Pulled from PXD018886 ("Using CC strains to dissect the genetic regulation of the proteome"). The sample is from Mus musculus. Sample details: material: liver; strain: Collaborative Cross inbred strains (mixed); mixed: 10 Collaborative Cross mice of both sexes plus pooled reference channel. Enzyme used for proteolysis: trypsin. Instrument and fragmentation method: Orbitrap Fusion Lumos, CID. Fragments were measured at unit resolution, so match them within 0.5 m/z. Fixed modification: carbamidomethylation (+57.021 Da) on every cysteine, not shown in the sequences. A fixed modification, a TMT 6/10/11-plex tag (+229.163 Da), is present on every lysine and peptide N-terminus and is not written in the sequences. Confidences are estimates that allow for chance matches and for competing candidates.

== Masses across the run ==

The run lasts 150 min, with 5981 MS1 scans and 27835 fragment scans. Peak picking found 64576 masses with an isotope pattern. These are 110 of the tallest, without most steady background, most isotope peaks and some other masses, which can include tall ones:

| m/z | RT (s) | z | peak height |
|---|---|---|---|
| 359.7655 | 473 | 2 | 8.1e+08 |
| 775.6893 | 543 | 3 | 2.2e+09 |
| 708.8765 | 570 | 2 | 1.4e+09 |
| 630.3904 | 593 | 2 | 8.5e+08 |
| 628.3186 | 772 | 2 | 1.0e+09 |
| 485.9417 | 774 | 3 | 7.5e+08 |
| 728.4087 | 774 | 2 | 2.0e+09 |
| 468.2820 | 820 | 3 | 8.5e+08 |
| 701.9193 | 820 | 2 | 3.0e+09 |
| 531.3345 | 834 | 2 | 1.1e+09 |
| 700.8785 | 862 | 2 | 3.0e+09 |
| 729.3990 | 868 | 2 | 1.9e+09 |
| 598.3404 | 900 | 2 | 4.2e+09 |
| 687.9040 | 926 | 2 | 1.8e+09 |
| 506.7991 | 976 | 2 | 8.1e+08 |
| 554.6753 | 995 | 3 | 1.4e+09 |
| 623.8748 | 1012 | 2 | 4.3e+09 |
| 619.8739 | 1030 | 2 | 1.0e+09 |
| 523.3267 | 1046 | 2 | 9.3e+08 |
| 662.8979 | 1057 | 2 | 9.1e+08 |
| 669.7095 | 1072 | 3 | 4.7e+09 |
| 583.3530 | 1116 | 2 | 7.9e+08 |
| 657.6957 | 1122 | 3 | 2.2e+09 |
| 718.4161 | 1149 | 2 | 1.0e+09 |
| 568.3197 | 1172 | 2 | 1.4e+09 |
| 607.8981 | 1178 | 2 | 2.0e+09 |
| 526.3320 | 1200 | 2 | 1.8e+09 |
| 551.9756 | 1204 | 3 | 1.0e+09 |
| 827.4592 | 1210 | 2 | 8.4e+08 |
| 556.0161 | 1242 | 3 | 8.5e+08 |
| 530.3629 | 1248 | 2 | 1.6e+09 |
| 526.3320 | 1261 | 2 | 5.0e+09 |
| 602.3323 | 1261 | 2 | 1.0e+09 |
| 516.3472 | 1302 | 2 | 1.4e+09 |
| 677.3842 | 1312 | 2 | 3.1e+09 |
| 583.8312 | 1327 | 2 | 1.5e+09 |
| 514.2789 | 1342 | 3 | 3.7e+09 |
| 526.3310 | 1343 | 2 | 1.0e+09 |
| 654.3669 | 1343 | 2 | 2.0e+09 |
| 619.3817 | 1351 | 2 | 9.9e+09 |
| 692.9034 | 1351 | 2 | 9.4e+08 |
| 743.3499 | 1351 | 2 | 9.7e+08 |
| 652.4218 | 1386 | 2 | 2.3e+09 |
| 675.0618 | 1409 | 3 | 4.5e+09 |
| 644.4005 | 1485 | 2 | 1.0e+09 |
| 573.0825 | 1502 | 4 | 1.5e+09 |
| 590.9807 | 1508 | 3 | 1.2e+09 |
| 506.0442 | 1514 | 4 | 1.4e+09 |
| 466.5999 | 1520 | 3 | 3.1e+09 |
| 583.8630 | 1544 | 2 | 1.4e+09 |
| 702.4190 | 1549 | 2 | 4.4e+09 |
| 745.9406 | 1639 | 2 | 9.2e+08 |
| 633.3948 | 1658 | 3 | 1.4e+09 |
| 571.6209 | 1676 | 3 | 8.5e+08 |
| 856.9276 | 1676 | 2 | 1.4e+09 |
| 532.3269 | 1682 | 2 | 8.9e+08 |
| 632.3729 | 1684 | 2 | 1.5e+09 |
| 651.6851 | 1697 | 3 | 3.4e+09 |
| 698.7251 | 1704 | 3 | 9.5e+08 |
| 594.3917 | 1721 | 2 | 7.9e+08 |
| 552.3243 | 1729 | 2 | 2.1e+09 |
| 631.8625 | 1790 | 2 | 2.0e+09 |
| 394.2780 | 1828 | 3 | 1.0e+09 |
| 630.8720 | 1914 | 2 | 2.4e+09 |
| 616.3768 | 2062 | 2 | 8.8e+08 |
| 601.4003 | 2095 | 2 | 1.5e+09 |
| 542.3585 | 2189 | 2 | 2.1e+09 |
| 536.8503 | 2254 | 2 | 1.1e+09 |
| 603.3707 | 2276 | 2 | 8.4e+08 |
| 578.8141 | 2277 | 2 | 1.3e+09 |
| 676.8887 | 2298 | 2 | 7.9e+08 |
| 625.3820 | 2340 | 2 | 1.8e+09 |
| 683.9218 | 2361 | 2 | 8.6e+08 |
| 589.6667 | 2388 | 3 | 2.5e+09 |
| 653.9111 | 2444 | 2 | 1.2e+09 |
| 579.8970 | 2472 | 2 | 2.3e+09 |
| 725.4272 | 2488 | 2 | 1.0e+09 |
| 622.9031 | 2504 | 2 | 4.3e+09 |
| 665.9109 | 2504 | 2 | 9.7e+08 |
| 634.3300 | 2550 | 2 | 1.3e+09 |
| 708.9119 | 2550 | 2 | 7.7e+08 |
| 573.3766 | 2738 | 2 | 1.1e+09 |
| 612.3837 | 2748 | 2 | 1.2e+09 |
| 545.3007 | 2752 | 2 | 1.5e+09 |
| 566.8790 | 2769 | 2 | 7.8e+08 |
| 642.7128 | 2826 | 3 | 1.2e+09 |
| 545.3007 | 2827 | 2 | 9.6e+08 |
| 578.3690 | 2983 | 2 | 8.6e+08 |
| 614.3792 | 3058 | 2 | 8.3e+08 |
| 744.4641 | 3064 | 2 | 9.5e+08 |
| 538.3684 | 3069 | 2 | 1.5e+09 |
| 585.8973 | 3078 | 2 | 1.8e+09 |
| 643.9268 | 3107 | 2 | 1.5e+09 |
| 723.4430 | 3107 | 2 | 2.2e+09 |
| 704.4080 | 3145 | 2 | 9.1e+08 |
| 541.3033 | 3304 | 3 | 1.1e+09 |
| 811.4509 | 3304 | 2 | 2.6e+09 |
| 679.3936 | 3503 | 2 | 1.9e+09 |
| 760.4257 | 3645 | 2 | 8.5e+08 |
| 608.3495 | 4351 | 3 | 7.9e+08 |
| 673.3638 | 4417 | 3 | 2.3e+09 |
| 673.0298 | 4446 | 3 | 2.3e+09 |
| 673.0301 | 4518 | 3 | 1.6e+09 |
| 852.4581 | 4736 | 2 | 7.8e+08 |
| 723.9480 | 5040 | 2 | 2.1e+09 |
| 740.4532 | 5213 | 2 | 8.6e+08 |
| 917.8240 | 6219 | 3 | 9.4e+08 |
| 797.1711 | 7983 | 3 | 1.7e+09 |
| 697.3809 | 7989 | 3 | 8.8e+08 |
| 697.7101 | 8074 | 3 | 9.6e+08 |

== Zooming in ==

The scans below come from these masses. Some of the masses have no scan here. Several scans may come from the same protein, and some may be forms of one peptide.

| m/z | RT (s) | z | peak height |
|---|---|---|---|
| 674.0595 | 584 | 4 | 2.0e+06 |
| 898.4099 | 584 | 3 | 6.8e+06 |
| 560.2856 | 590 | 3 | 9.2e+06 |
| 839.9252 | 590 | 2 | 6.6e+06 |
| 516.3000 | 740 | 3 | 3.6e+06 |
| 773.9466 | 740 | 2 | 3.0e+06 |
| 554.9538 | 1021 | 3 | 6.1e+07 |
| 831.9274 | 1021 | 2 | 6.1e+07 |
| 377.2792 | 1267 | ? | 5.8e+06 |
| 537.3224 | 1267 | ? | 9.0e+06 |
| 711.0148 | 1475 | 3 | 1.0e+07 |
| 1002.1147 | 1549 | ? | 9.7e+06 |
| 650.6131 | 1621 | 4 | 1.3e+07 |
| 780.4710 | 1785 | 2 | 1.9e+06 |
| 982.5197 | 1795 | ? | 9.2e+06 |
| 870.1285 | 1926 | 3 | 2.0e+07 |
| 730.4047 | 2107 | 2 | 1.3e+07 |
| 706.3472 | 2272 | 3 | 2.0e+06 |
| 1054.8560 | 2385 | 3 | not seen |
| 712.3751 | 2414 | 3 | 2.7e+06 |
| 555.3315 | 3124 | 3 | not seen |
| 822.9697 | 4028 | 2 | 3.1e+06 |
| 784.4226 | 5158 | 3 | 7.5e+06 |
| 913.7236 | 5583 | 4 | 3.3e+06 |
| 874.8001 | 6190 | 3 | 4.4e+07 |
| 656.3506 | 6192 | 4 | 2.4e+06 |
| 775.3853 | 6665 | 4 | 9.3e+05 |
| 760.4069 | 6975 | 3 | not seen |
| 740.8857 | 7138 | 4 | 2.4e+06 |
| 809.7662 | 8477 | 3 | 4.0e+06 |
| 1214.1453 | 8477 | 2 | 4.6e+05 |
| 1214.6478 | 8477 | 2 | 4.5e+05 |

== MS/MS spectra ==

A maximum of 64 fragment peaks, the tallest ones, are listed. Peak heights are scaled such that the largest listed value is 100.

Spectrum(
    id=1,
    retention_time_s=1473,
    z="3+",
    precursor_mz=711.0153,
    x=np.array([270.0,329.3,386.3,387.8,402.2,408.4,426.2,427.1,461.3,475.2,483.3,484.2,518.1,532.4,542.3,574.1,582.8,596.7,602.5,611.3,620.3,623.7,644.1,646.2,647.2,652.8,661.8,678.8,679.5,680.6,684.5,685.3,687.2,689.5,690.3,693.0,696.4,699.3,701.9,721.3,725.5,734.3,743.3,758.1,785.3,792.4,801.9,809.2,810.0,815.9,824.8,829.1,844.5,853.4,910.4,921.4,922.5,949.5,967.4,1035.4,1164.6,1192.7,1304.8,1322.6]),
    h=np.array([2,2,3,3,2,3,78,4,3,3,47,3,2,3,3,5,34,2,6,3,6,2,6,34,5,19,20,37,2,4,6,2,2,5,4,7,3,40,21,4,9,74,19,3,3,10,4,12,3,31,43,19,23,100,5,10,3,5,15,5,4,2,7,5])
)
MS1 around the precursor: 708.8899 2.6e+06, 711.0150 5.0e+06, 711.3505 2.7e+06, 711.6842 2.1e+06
Peak assignments:
- b14^2, 853.4
- y4, 426.2
- b12-18^2, 734.3
- y5, 483.3
- b13^2, 824.8
- y6, 646.2
- b9^2, 582.8
- b13-18^2, 815.9
- b14-18^2, 844.5
- b11^2, 661.8
- b12^2, 743.3
- b11-18^2, 652.8
- y9, 967.4
- y7, 809.2
- b6, 792.4
- b7, 921.4
- b4, 620.3
- b8, 1035.4
- y8, 910.4
- y6+i, 647.2
- b11, 1322.6
- b5, 721.3
- y4+i, 427.1
- b9, 1164.6
- b10^2, 611.3
- b7+i, 922.5
- b2, 386.3
- y11-18^2, 596.7
ID: GVSFTAENEGTYYGPPGR
Estimated probability: 99%
Alternatives: nothing close

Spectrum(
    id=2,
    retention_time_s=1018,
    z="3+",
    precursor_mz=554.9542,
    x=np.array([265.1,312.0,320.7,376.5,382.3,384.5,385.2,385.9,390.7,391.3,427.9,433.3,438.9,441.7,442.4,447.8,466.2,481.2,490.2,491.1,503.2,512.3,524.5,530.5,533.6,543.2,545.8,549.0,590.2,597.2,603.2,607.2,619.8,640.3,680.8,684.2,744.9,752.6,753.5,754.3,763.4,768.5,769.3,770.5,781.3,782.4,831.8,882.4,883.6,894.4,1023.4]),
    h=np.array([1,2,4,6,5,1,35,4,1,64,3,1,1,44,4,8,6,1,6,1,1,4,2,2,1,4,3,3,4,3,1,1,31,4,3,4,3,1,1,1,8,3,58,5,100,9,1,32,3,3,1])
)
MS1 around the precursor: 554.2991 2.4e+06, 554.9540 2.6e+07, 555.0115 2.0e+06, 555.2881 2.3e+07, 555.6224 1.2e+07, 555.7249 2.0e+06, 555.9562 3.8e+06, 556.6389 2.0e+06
Peak assignments:
- y6, 781.3
- y6^2, 391.3
- b5, 769.3
- b6^2, 441.7
- b5^2, 385.2
- b6, 882.4
- y6+i, 782.4
- y6-18, 763.4
- y7^2, 447.8
- y3, 466.2
- b7^2, 490.2
- b5+i, 770.5
- y6-18^2, 382.3
- b9-18^2, 590.2
- y5, 684.2
- b4, 640.3
- y4, 597.2
- y7, 894.4
- b11^2, 744.9
- b10^2, 680.8
ID: PNAQELPSMYQR
Estimated probability: 99%
Alternatives: nothing close

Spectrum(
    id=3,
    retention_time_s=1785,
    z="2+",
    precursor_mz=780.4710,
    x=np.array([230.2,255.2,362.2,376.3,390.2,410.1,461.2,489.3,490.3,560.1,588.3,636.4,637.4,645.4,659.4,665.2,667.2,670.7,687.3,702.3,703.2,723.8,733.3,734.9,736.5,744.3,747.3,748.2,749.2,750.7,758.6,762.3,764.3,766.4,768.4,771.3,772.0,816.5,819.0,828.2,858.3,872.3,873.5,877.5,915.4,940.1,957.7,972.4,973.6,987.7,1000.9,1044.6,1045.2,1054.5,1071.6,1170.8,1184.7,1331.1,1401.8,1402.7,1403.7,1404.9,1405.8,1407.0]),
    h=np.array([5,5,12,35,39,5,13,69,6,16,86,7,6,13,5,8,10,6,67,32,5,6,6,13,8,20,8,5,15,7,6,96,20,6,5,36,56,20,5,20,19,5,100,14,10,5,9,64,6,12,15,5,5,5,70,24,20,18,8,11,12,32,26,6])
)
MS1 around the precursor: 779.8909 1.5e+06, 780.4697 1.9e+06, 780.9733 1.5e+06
Peak assignments:
- y7, 873.5
- y3 or b3, 588.3
- y9, 1071.6
- y2 or b2, 489.3
- b4, 687.3
- y8 or b8, 972.4
- b1, 390.2
- precursor-18^2, 771.3
- y1, 376.3
- y5, 702.3
- y10, 1170.8
- b5, 744.3
- y6, 816.5
- b10, 1184.7
- b6, 858.3
- a3, 560.1
- y4, 645.4
- a2, 461.2
- a1, 362.2
- b7, 915.4
- y5+i, 703.2
- a4, 659.4
ID: CVVVGNGGVLK
Estimated probability: 99%
Alternatives: nothing close

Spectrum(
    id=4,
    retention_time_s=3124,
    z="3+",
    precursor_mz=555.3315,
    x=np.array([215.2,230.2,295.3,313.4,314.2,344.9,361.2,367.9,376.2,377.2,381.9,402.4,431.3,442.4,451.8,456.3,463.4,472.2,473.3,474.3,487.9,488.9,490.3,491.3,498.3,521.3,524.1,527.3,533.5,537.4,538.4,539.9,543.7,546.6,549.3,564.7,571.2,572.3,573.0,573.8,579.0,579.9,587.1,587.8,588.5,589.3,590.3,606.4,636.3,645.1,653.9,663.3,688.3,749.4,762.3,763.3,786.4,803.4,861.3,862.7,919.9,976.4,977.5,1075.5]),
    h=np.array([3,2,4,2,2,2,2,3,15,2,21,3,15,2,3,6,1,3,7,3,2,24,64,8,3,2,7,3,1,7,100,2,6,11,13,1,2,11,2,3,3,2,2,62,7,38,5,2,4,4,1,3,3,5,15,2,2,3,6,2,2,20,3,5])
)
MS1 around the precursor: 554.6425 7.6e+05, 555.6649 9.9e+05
Peak assignments:
- b8^2, 538.4
- y2, 490.3
- b9^2, 587.8
- y3, 589.3
- b7^2, 488.9
- b5^2, 381.9
- b7, 976.4
- y1, 376.2
- b6^2, 431.3
- b5, 762.3
- precursor-18^3, 549.3
- y3-17, 572.3
- y2+i, 491.3
- y2-17, 473.3
- b6, 861.3
- y3+i, 590.3
- b8, 1075.5
- y5, 803.4
- b4, 663.3
- y6^2, 451.8
- y5^2, 402.4
- y2-17+i, 474.3
- b7+i, 977.5
- y4, 688.3
- y2-18, 472.2
- b5+i, 763.3
- y1+i, 377.2
ID: TFQGVVDVVNK
Estimated probability: 99%
Alternatives: nothing close

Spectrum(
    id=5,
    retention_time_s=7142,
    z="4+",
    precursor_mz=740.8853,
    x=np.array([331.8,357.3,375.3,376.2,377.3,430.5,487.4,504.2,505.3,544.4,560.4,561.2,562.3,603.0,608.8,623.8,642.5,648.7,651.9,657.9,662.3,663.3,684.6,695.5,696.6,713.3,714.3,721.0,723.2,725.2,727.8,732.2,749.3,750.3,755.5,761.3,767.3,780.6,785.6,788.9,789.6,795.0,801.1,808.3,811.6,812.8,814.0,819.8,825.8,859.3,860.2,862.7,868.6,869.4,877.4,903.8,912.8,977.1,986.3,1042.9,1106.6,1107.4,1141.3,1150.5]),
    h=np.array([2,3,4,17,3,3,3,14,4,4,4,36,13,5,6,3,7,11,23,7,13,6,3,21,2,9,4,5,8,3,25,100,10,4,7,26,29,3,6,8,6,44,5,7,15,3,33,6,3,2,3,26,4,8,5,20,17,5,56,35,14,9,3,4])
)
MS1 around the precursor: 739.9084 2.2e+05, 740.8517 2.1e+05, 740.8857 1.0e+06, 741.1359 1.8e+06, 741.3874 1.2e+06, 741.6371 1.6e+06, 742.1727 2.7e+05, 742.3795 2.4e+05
Peak assignments:
- b15^2, 986.3
- y3, 561.2
- b16^2, 1042.9
- a5 or b18^3, 767.3
- b21^3, 862.7
- b16^3, 695.5
- y1, 376.2
- b14^2, 912.8
- b12^2, 811.6
- y2, 504.2
- b17^2, 1106.6
- y4, 662.3
- y3+i, 562.3
- y5, 749.3
- b13^2, 869.4
- y4+i, 663.3
- y6, 877.4
- y2+i, 505.3
- y5+i, 750.3
- y5^2, 375.3
- y1+i, 377.3
ID: HPEAMEALRDEIDSFLQSTGQK
Estimated probability: 99%
Alternatives: nothing close

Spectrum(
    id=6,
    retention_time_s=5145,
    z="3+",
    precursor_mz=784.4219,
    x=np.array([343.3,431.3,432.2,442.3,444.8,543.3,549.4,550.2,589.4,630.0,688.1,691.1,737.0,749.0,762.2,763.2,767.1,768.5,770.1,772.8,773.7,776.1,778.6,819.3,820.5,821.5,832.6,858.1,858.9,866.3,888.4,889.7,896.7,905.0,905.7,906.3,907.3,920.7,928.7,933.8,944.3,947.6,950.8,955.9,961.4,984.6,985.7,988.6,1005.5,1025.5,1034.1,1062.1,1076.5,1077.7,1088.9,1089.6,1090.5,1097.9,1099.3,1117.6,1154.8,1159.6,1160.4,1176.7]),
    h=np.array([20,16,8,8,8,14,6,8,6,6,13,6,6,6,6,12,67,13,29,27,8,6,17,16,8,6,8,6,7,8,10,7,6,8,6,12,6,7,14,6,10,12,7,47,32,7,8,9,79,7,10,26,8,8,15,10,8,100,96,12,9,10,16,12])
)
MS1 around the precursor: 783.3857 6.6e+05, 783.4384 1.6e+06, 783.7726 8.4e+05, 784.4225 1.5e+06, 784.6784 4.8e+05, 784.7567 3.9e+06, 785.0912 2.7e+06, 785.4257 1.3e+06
Peak assignments: none made
ID: no peptide assigned

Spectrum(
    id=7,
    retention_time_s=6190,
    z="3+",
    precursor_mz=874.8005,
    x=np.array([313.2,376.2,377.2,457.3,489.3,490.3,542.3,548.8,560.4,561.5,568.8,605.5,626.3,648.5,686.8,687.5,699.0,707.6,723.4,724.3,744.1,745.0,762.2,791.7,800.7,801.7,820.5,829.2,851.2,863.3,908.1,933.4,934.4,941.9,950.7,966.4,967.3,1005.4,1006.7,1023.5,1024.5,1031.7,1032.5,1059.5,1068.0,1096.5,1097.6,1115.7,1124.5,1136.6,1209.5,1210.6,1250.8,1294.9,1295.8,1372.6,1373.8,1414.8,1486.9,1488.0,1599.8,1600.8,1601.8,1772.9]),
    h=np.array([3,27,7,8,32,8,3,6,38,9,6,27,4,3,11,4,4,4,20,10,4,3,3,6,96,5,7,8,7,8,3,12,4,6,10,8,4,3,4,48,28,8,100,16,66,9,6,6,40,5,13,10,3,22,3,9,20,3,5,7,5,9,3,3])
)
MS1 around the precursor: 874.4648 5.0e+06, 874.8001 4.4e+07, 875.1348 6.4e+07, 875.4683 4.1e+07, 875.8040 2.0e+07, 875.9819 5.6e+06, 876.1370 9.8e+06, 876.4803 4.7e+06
Peak assignments:
- b11^2, 800.7
- b16^2, 1068.0
- y7, 1023.5
- b17^2, 1124.5
- y3, 560.4
- y2, 489.3
- y7+i, 1024.5
- y1, 376.2
- b8^2, 605.5
- y4, 723.4
- b8, 1209.5
- b6, 933.4
- b9^2, 686.8
- b8+i, 1210.6
- y4+i, 724.3
- b14^2, 950.7
- b9, 1372.6
- b7, 1096.5
- y3+i, 561.5
- b12^2, 829.2
- y6, 966.4
- y2+i, 490.3
- b2, 457.3
- y1+i, 377.2
- b7+i, 1097.6
- y8^2, 568.8
- b11, 1599.8
- y8, 1136.6
- y6+i, 967.3
- y10^2, 707.6
- b6+i, 934.4
- y3-18, 542.3
- y7-18, 1005.4
ID: NLPSYEYLYNLGDQYALK
Estimated probability: 99%
Alternatives: nothing close

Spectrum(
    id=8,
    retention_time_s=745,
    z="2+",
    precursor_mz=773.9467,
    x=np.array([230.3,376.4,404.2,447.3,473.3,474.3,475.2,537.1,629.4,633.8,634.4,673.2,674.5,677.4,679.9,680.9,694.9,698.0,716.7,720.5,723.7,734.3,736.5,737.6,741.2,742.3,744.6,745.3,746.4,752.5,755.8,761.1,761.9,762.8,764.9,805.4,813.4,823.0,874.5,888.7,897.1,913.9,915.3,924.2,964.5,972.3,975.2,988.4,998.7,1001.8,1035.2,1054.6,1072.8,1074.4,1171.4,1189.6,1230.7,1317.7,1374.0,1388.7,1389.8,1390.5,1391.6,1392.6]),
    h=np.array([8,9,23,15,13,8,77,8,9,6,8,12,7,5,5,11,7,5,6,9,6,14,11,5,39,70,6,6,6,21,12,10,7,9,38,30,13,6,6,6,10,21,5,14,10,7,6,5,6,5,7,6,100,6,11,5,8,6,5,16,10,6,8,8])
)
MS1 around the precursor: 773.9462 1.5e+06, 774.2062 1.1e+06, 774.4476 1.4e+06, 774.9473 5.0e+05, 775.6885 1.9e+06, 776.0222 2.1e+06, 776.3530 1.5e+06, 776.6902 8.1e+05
Peak assignments:
- y9, 1072.8
- y2 or b3, 475.2
- b6, 742.3
- precursor-18^2, 764.9
- y6, 805.4
- b2, 404.2
- a3, 447.3
- y5, 734.3
- b7, 813.4
- b11, 1171.4
- b5, 629.4
- y1 or a2, 376.4
- y11, 1230.7
- y9-18, 1054.6
- y4, 677.4
ID: SSAPGIAGSDVK
Estimated probability: 99%
Alternatives: nothing close

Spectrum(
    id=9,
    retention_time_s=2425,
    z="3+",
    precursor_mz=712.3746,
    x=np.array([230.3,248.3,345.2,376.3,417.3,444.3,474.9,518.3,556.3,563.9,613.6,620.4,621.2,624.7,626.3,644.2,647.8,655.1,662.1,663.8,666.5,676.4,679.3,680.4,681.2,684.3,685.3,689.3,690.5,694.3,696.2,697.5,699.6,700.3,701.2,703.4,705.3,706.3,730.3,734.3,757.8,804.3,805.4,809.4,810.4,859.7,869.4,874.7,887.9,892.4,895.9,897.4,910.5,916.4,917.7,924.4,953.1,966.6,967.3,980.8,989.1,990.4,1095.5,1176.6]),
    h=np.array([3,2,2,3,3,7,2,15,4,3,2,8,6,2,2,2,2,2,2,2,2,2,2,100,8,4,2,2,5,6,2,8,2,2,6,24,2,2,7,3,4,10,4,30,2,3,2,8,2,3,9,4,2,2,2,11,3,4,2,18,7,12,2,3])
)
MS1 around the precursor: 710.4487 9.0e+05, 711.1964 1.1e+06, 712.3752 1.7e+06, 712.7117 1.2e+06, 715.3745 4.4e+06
Peak assignments:
- b12^2, 809.4
- b10^2, 703.4
- b15^2, 980.8
- y4, 518.3
- b14^2, 924.4
- y15^2, 895.9
- y6, 730.3
- y13^2, 757.8
- b6, 892.4
- b4, 734.3
ID: DFELASTQQRPDMVLR
Estimated probability: 99%
Alternatives: nothing close

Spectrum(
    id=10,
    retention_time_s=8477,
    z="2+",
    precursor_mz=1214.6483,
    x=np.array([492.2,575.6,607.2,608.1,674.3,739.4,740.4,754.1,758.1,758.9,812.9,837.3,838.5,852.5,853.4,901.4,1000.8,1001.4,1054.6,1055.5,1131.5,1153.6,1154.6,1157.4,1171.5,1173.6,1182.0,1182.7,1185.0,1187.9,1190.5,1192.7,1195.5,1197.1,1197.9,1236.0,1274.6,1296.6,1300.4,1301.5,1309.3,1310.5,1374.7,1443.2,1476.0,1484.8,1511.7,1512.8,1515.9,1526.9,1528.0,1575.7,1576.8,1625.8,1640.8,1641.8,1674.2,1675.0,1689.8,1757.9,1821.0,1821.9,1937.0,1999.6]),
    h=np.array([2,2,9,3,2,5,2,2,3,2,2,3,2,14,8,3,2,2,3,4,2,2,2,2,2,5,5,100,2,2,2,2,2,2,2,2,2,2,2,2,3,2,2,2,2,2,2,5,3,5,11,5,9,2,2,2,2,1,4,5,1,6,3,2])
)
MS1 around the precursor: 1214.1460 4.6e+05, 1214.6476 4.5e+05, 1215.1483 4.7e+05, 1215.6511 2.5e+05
Peak assignments:
- y7, 852.5
- b3, 607.2
- y7+i, 853.4
- y6, 739.4
- y13, 1526.9
- b11, 1575.7
- b3+i, 608.1
- b5, 901.4
- y9, 1054.6
- b2, 492.2
- y6+i, 740.4
ID: FDDM(ox)FPYLVSDIPIQLLR with an M+1 precursor
Estimated probability: 90%
Alternatives: nothing close

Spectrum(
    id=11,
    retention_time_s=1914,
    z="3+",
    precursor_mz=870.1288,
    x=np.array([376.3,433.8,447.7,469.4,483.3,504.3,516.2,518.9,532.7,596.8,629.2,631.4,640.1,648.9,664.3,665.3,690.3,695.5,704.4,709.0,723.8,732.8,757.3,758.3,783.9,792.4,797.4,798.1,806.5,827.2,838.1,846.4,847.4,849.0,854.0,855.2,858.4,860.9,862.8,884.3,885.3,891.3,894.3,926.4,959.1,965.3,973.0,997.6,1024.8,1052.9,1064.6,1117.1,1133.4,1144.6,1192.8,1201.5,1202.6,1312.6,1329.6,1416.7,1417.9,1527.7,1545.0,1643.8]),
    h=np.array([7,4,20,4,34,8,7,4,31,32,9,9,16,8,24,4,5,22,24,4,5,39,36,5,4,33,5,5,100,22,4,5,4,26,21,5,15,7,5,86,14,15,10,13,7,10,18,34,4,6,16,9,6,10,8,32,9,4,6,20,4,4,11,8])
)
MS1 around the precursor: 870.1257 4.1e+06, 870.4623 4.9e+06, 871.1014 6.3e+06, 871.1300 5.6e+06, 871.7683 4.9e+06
Peak assignments:
- b13^2, 806.5
- y5, 884.3
- b12^2, 732.8
- b5, 757.3
- b7^2, 483.3
- y6, 997.6
- b9^2, 596.8
- y8, 1201.5
- b8^2, 532.7
- y13-18^2, 849.0
- b11^2, 704.4
- y3, 664.3
- b11-18^2, 695.5
- y4, 827.2
- b14-18^2, 854.0
- y10, 1416.7
- b6^2, 447.7
- b16^2, 973.0
- b10^2, 640.1
- b8, 1064.6
- y13^2, 858.4
- b15^2, 891.3
- y5+i, 885.3
- y14^2, 926.4
- y7, 1144.6
- b7, 965.3
- b6, 894.3
- y8+i, 1202.6
- b4, 629.2
- b18^2, 1117.1
- b10-18^2, 631.4
- y2, 504.3
- b9, 1192.8
- y12, 1643.8
- b3, 516.2
- y1, 376.3
- y9, 1329.6
- b17^2, 1052.9
- b14^2, 862.8
- b12-18^2, 723.8
- b5+i, 758.3
- b13-18^2, 797.4
- y11-17, 1527.7
- y10+i, 1417.9
- y10^2, 709.0
- y9-17, 1312.6
ID: SAQLQHAVQSQGFIGYCQK
Estimated probability: 99%
Alternatives: nothing close

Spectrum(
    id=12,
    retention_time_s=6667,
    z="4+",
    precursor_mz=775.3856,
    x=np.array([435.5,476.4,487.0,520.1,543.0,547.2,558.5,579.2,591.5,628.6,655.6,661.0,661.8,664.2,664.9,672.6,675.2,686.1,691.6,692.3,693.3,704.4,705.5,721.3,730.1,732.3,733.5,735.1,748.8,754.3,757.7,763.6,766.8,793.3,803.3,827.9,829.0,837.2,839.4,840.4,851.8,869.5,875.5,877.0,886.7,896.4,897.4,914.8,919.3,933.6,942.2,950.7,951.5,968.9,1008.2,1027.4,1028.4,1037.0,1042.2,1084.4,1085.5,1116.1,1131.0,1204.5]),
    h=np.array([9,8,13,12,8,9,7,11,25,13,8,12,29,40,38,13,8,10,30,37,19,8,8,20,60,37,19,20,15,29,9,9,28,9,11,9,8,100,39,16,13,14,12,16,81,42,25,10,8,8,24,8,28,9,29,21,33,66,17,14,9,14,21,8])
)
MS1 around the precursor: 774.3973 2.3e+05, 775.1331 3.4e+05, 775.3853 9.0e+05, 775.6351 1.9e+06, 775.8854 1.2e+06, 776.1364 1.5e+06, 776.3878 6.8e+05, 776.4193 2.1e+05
Peak assignments:
- y15^2, 837.2
- y16^2, 886.7
- y19^2, 1037.0
- y13^2, 730.1
- b5, 896.4
- a3, 664.2
- b4, 839.4
- y7, 732.3
- b3, 692.3
- y19^3, 691.6
- y21^3, 754.3
- y16^3, 591.5
- b5+i, 897.4
- b6, 1027.4
- y7+i, 733.5
- b3+i, 693.3
- b16^2, 1042.2
- b4+i, 840.4
- y8, 869.5
- b7, 1084.4
- y14^3, 520.1
- b2, 579.2
- y5, 547.2
- b15^2, 968.9
- b7+i, 1085.5
- y6, 675.2
- y4, 476.4
- y17^2, 950.7
- y15^3, 558.5
ID: WYLFGMGNEVDVHSAFFHGQALTSR
Estimated probability: 99%
Alternatives: nothing close

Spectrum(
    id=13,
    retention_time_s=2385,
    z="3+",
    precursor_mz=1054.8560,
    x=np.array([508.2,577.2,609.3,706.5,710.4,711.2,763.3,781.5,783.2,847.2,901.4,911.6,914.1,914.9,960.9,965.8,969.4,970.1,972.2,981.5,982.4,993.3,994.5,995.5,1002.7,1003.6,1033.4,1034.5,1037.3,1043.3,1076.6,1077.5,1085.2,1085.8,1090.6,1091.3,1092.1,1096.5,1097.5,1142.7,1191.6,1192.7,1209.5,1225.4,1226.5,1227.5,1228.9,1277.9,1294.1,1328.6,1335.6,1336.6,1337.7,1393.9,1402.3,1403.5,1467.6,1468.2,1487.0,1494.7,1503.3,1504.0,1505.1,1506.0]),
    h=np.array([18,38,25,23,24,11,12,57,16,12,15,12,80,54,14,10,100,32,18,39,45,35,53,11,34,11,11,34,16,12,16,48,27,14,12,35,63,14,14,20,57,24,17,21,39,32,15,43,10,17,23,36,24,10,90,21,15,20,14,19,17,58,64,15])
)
Peak assignments:
- b13^2, 969.4
- y11^2, 914.1
- y16^2, 1191.6
- b5, 781.5
- y17^2, 1226.5
- y6, 981.5
- y3, 577.2
- b19^2, 1336.6
- b7, 993.3
- b15^2, 1091.3
- y14^2, 1085.2
- b3, 609.3
- b4, 710.4
- y4, 706.5
- b10, 1335.6
- y8, 1225.4
- y15^2, 1142.7
- b2, 508.2
- b17^2, 1228.9
- y7, 1096.5
- b5-18, 763.3
- b11^2, 847.2
- b12^2, 911.6
- b4+i, 711.2
- b14^2, 1033.4
- b20^2, 1393.9
ID: MFTTAPDQVDKEDEDFQESNK with an M+1 precursor
Estimated probability: 85%
Alternatives: MFTTAPDQVDKEDEDFQ(deam)ESNK (5%)
Either deamidation, or the instrument picked a heavier isotope.

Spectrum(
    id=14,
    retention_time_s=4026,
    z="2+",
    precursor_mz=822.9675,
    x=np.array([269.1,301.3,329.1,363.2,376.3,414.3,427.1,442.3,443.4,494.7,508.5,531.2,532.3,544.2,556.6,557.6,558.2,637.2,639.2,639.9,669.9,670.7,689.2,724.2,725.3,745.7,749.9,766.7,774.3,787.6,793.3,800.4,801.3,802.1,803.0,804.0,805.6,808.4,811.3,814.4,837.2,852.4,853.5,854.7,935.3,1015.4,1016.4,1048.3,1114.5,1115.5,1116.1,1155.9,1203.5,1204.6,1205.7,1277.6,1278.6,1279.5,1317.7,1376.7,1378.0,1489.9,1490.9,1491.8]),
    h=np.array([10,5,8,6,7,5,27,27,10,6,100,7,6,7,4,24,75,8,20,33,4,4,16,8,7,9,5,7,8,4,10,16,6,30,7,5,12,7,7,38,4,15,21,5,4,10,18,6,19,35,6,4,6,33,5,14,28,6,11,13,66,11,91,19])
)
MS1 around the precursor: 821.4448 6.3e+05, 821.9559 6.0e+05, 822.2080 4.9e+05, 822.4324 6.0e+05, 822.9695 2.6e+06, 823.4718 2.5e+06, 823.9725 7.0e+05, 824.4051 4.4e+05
Peak assignments:
- b2, 442.3
- b8, 1114.5
- b6, 852.4
- b9, 1277.6
- b10, 1376.7
- b11, 1489.9
- b2+i, 443.4
- y2, 269.1
- y6, 793.3
- b7, 1015.4
- b1, 329.1
- b5, 724.2
- y4, 531.2
- y10, 1203.5
- a2, 414.3
- a1, 301.3
ID: VLPGQQYVYVLH
Estimated probability: 90%
Alternatives: nothing close

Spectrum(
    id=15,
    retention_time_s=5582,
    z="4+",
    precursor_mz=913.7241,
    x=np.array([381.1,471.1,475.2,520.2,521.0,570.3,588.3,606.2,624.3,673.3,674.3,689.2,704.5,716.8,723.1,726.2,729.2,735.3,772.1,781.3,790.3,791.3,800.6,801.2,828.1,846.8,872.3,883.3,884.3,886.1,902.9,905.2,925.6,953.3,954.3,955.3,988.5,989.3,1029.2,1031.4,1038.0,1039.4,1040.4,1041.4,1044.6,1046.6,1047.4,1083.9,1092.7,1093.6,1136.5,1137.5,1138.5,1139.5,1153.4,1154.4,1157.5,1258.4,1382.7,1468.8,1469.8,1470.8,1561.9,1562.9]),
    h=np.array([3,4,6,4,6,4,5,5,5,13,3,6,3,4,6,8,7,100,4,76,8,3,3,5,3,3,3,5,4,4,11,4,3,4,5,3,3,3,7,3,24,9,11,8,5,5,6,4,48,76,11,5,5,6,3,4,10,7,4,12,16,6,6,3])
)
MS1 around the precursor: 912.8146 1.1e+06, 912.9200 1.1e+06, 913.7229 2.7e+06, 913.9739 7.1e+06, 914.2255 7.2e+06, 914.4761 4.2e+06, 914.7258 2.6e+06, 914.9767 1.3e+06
Peak assignments:
- b13^2, 735.3
- y15^2, 781.3
- y22^2, 1092.7
- b20-18^2 or b20-17^2, 1038.0
- b5, 673.3
- b13, 1468.8
- y18^2, 902.9
- y10-17 or y23^2, 1136.5
- y9, 1040.4
- b9, 1039.4
- y7, 790.3
- y9+i, 1041.4
- y6, 689.2
- y4, 475.2
- b20^2, 1046.6
- b7, 883.3
- y5, 588.3
- y8, 953.3
- y10, 1153.4
- y7+i, 791.3
- b5+i, 674.3
ID: SLDGAPIGVVDQSPPGEGSVPGPGVISYTTIQDGR
Estimated probability: 90%
Alternatives: nothing close

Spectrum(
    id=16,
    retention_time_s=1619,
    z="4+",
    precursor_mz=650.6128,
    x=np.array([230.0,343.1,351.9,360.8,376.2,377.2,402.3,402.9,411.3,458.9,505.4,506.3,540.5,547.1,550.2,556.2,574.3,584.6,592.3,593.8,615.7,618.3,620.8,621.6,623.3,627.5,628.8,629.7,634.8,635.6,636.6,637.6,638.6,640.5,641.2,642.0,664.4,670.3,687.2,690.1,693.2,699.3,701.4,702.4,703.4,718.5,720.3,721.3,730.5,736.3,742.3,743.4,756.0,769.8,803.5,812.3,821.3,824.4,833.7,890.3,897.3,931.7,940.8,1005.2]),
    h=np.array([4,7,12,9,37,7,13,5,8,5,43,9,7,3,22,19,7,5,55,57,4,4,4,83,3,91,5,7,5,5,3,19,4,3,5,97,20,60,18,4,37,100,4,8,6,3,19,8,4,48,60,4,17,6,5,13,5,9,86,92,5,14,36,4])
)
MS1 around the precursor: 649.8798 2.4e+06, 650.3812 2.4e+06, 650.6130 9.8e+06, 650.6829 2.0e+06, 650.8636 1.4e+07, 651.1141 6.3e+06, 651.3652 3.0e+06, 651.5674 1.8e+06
Peak assignments:
- b16^3, 699.3
- b13^2, 890.3
- b14^3, 627.5
- b12^2, 833.7
- b9^2 or b15^3, 670.3
- b17^3, 742.3
- b13^3, 593.8
- y3, 592.3
- y2, 505.4
- y1, 376.2
- b14^2, 940.8
- y4, 720.3
- b12^3, 556.2
- b14-18^2, 931.7
- b12-18^2, 824.4
- y4^2, 360.8
- y2+i, 506.3
- y5^2, 411.3
- y4+i, 721.3
- y1+i, 377.2
- y3-18, 574.3
- y5-18, 803.5
- y5, 821.3
- b4, 730.5
ID: VYTHVLHPYPTQITQSEK
Estimated probability: 99%
Alternatives: nothing close

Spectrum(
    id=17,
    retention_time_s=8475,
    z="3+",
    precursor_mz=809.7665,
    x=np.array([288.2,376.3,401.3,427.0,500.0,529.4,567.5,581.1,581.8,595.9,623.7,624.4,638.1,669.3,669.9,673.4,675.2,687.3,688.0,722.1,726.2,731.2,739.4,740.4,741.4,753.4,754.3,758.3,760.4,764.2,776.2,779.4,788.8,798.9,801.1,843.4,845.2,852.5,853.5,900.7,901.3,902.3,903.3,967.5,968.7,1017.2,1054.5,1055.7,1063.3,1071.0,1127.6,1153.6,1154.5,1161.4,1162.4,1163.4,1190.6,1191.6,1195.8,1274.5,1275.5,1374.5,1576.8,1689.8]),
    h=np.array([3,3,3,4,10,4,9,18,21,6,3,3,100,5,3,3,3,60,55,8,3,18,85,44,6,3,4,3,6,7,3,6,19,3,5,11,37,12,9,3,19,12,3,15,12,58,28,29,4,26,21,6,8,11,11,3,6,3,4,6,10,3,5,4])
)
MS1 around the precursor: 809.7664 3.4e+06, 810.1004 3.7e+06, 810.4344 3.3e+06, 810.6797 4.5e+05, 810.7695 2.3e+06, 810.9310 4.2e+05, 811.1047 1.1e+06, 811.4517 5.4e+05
Peak assignments:
- y6, 739.4
- b9^2, 687.3
- y17-18^2, 1017.2
- y6+i, 740.4
- b12^2, 845.2
- y9, 1054.5
- b11^2, 788.8
- b5, 901.3
- b10^2, 731.2
- b7^2, 581.1
- y8, 967.5
- y7, 852.5
- b5+i, 902.3
- b7, 1161.4
- y7+i, 853.5
- b8, 1274.5
- b11-18^2, 779.4
- y10, 1153.6
- b4, 754.3
- y4, 529.4
- y5-18, 624.4
- y3, 401.3
- y2, 288.2
ID: FDDM(ox)FPYLVSDIPIQLLR
Estimated probability: 99%
Alternatives: nothing close

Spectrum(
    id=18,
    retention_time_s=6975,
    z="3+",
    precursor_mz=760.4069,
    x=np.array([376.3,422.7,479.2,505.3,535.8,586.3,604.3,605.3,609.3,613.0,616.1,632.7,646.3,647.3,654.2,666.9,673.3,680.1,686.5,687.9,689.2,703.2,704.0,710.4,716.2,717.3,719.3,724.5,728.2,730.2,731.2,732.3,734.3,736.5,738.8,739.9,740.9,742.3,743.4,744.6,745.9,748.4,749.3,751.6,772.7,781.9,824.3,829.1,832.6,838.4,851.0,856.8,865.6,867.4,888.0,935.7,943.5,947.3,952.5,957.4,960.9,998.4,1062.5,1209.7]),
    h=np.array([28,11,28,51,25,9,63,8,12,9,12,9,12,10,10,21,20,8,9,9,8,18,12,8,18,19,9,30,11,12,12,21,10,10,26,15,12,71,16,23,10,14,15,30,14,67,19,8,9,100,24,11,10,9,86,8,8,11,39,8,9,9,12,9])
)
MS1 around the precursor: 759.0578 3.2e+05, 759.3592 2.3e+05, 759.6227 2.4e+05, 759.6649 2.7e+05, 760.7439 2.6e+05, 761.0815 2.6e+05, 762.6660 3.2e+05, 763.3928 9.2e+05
Peak assignments:
- b12^2, 838.4
- b13^2, 888.0
- b11^2, 781.9
- y3, 604.3
- y2, 505.3
- b14^2, 952.5
- b10^2, 724.5
- b6^2, 479.2
- y1, 376.3
- b7^2, 535.8
- b9^2, 666.9
- y4, 717.3
- y7, 1062.5
- b8^2, 609.3
- y6, 947.3
- b5^2, 422.7
- y8, 1209.7
- y5, 832.6
- y3-18, 586.3
- b6, 957.4
ID: SHGFWLLFDDDIVEK
Estimated probability: 99%
Alternatives: nothing close

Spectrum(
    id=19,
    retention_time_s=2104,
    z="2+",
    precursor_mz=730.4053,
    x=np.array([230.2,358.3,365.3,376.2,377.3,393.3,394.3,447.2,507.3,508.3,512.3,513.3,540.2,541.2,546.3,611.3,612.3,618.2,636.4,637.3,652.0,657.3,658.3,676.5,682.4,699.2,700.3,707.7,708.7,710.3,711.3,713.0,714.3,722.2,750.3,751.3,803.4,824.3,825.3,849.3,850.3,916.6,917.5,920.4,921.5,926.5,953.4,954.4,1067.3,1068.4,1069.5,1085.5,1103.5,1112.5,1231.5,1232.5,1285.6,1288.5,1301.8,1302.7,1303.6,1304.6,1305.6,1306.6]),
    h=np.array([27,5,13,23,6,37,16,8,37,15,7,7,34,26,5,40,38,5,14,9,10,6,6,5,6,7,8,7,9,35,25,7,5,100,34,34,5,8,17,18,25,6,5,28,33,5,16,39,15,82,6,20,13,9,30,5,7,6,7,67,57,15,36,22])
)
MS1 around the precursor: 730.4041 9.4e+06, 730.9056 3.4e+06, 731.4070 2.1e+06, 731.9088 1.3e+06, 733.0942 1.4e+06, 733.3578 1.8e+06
Peak assignments:
- precursor-17^2, 722.2
- b3, 611.3
- y2, 507.3
- b1, 393.3
- b4, 710.3
- b2, 540.2
- y4, 750.3
- y6, 920.4
- y1, 376.2
- y5, 849.3
- b6, 953.4
- y2+i, 508.3
- y7 or b7-17, 1067.3
- y3, 636.4
- a1, 365.3
- b5, 824.3
- a2, 512.3
- y1+i, 377.3
- a4, 682.4
- y1-18, 358.3
ID: YFAVNEMK
Estimated probability: 99%
Alternatives: nothing close

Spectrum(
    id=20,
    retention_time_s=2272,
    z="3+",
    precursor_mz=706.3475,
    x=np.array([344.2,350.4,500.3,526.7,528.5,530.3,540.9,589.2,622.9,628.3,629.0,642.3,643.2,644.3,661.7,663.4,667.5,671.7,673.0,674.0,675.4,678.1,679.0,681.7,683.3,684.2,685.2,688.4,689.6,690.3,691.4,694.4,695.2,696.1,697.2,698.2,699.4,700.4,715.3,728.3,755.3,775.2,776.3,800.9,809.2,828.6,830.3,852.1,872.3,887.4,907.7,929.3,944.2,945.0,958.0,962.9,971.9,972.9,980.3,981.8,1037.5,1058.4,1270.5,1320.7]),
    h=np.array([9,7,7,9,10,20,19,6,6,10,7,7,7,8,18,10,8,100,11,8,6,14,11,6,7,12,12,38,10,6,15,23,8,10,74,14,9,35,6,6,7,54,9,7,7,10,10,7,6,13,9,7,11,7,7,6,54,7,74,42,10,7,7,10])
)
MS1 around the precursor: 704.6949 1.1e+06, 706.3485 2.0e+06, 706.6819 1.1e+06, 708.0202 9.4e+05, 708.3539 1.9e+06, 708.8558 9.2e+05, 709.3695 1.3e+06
Peak assignments:
- b10^2, 671.7
- y7, 775.2
- b16^2, 971.9
- y6, 688.4
- precursor-18^3, 700.4
- y9^2 or b8^2, 530.3
- y16^2, 887.4
- y6+i, 689.6
- b6, 830.3
- b4, 628.3
- y7+i, 776.3
- b1, 344.2
- y11^2, 644.3
- b3, 500.3
- b8, 1058.4
- b14^2, 872.3
- b11^2, 715.3
- y5, 589.2
ID: NGVQAMVEFDSVQSAQR plus a sodium ion in place of a proton (+21.982 Da), site not determined
Estimated probability: 90%
Alternatives: nothing close

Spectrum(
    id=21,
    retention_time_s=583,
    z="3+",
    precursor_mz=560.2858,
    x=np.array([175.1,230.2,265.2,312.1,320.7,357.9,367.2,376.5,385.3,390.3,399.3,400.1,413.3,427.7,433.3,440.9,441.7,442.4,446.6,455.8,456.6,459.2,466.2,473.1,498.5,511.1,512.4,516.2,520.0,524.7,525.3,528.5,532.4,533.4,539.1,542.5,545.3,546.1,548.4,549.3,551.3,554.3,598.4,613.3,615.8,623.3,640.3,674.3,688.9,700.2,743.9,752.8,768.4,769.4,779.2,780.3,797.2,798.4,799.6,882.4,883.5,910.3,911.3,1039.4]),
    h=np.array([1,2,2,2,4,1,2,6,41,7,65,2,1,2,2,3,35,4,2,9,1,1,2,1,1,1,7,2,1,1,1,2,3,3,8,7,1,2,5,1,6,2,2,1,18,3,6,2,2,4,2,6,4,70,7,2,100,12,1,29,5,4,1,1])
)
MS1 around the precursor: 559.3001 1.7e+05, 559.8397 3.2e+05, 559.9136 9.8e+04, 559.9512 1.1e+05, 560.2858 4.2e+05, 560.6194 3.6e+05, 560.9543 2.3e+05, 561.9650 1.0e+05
Compared with scan 2, this peptide measures about 15.99 Da heavier. The peaks in common include scan 2's b4, b5, b5^2, b6, b6^2 and y3. Shifted by that mass, divided by the ion's charge: scan 2's b11^2 to 752.8, y5 to 700.2, y6 to 797.2, y6^2 to 399.3, y7 to 910.3.
Peak assignments:
- y6, 797.2
- b5, 769.4
- y6^2, 399.3
- b5^2, 385.3
- b6^2, 441.7
- b6, 882.4
- y6+i, 798.4
- y7^2, 455.8
- b3, 512.4
- y6-18, 779.2
- b4, 640.3
- b11^2, 752.8
- b6+i, 883.5
- y5, 700.2
- y7, 910.3
- b4-17, 623.3
- y3, 466.2
- b9-18^2, 598.4
- y6-18+i, 780.3
- y7+i, 911.3
ID: PNAQELPSM(ox)YQR
Estimated probability: 99%
Alternatives: nothing close

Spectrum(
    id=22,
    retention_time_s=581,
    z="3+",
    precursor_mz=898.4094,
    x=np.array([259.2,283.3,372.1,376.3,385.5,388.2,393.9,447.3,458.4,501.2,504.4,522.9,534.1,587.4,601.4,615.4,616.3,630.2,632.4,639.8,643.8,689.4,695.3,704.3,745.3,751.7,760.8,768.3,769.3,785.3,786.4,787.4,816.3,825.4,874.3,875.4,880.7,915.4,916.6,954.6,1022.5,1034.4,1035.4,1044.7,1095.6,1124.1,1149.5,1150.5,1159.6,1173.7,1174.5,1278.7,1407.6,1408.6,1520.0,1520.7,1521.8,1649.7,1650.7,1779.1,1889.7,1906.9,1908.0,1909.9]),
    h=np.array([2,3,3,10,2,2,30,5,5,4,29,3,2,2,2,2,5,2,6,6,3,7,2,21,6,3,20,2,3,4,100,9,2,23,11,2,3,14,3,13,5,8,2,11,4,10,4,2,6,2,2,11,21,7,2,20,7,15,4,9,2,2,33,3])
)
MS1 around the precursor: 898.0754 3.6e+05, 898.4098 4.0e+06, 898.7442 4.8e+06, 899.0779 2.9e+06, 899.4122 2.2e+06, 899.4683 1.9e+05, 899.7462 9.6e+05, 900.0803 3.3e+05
Peak assignments:
- y6, 786.4
- b13, 1908.0
- y6^2, 393.9
- y3, 504.4
- b11^2, 825.4
- b9, 1407.6
- b9^2, 704.3
- b10, 1520.7
- b10^2, 760.8
- b11, 1649.7
- y7, 915.4
- b13^2, 954.6
- b8, 1278.7
- b5, 874.3
- y8, 1044.7
- y1, 376.3
- b17^2, 1124.1
- y6+i, 787.4
- b6, 1034.4
- y5, 689.4
- b9+i, 1408.6
- b10+i, 1521.8
- b4, 745.3
- b8^2, 639.8
- y4, 632.4
- b15-18^2, 1022.5
- y2, 447.3
- y7^2, 458.4
- b3, 616.3
- b7, 1149.5
- b11+i, 1650.7
- b16^2, 1095.6
- y10^2, 643.8
- y7+i, 916.6
- y8^2, 522.9
- y6-17, 769.3
- y9, 1173.7
- b11-18^2, 816.3
- b6+i, 1035.4
- b9-18^2, 695.3
- b5+i, 875.4
- b7+i, 1150.5
ID: EEQEECDEELEEEPGQGAK
Estimated probability: 99%
Alternatives: nothing close

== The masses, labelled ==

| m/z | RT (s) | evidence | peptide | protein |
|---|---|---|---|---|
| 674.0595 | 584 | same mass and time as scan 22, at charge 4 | EEQEECDEELEEEPGQGAK | Epb41l2 |
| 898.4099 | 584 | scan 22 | EEQEECDEELEEEPGQGAK | Epb41l2 |
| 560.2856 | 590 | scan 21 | PNAQELPSM(ox)YQR | Phb2 |
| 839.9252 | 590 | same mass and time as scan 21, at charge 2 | PNAQELPSM(ox)YQR | Phb2 |
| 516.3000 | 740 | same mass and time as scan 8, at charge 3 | SSAPGIAGSDVK | Gfm2 |
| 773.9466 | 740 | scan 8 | SSAPGIAGSDVK | Gfm2 |
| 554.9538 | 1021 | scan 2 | PNAQELPSMYQR | Phb2 |
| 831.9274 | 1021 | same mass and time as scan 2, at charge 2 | PNAQELPSMYQR | Phb2 |
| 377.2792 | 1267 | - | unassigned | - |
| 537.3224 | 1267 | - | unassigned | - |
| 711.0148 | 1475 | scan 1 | GVSFTAENEGTYYGPPGR | Cp |
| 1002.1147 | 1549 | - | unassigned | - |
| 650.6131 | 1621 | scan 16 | VYTHVLHPYPTQITQSEK | Rpn1 |
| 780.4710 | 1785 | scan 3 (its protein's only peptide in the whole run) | CVVVGNGGVLK | St3gal6 (rests on one peptide) |
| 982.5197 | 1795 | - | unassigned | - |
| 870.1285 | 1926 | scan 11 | SAQLQHAVQSQGFIGYCQK | Sec31a |
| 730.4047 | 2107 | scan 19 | YFAVNEMK | Cyp7b1 |
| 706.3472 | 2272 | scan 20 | NGVQAMVEFDSVQSAQR plus a sodium ion in place of a proton (+21.982 Da), site not determined | Hnrnpl |
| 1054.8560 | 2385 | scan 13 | MFTTAPDQVDKEDEDFQESNK with an M+1 precursor | Cp |
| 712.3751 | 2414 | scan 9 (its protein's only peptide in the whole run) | DFELASTQQRPDMVLR | Tbc1d20 (rests on one peptide) |
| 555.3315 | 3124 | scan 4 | TFQGVVDVVNK | Gfm2 |
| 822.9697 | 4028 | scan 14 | VLPGQQYVYVLH | Cp |
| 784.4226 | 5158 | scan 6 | unassigned | - |
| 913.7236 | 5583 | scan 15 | SLDGAPIGVVDQSPPGEGSVPGPGVISYTTIQDGR | Epb41l2 |
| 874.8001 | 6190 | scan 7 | NLPSYEYLYNLGDQYALK | Rpn1 |
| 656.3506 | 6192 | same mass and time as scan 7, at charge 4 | NLPSYEYLYNLGDQYALK | Rpn1 |
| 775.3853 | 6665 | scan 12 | WYLFGMGNEVDVHSAFFHGQALTSR | Cp |
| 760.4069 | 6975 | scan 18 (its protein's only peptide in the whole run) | SHGFWLLFDDDIVEK | Usp46 (rests on one peptide) |
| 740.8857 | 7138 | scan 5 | HPEAMEALRDEIDSFLQSTGQK | Cyp7b1 |
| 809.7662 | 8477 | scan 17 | FDDM(ox)FPYLVSDIPIQLLR | Cyp7b1 |
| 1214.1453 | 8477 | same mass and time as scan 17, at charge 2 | FDDM(ox)FPYLVSDIPIQLLR | Cyp7b1 |
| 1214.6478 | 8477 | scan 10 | FDDM(ox)FPYLVSDIPIQLLR with an M+1 precursor | Cyp7b1 |

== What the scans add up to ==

- Scans 1, 12, 13 and 14: 4 peptides of Ceruloplasmin (Cp, Q61147). These scans cover residues 149-160, 282-306, 478-495 and 594-614 of its 1061 residues.
- Scans 4 and 8: 2 peptides of Ribosome-releasing factor 2, mitochondrial (Gfm2, Q8R2Q4). These scans cover residues 46-57 and 231-241 of its 779 residues.
- Scans 5, 10, 17 and 19: 3 peptides of Cytochrome P450 7B1 (Cyp7b1, Q60991). These scans cover residues 217-234, 309-330 and 451-458 of its 507 residues.
- Scans 7 and 16: 2 peptides of Dolichyl-diphosphooligosaccharide--protein glycosyltransferase subunit 1 (Rpn1, Q91YQ5). These scans cover residues 135-152 and 336-353 of its 608 residues.
- Scans 15 and 22: 2 peptides of Band 4.1-like protein 2 (Epb41l2, O70318). These scans cover residues 543-577 and 751-769 of its 988 residues.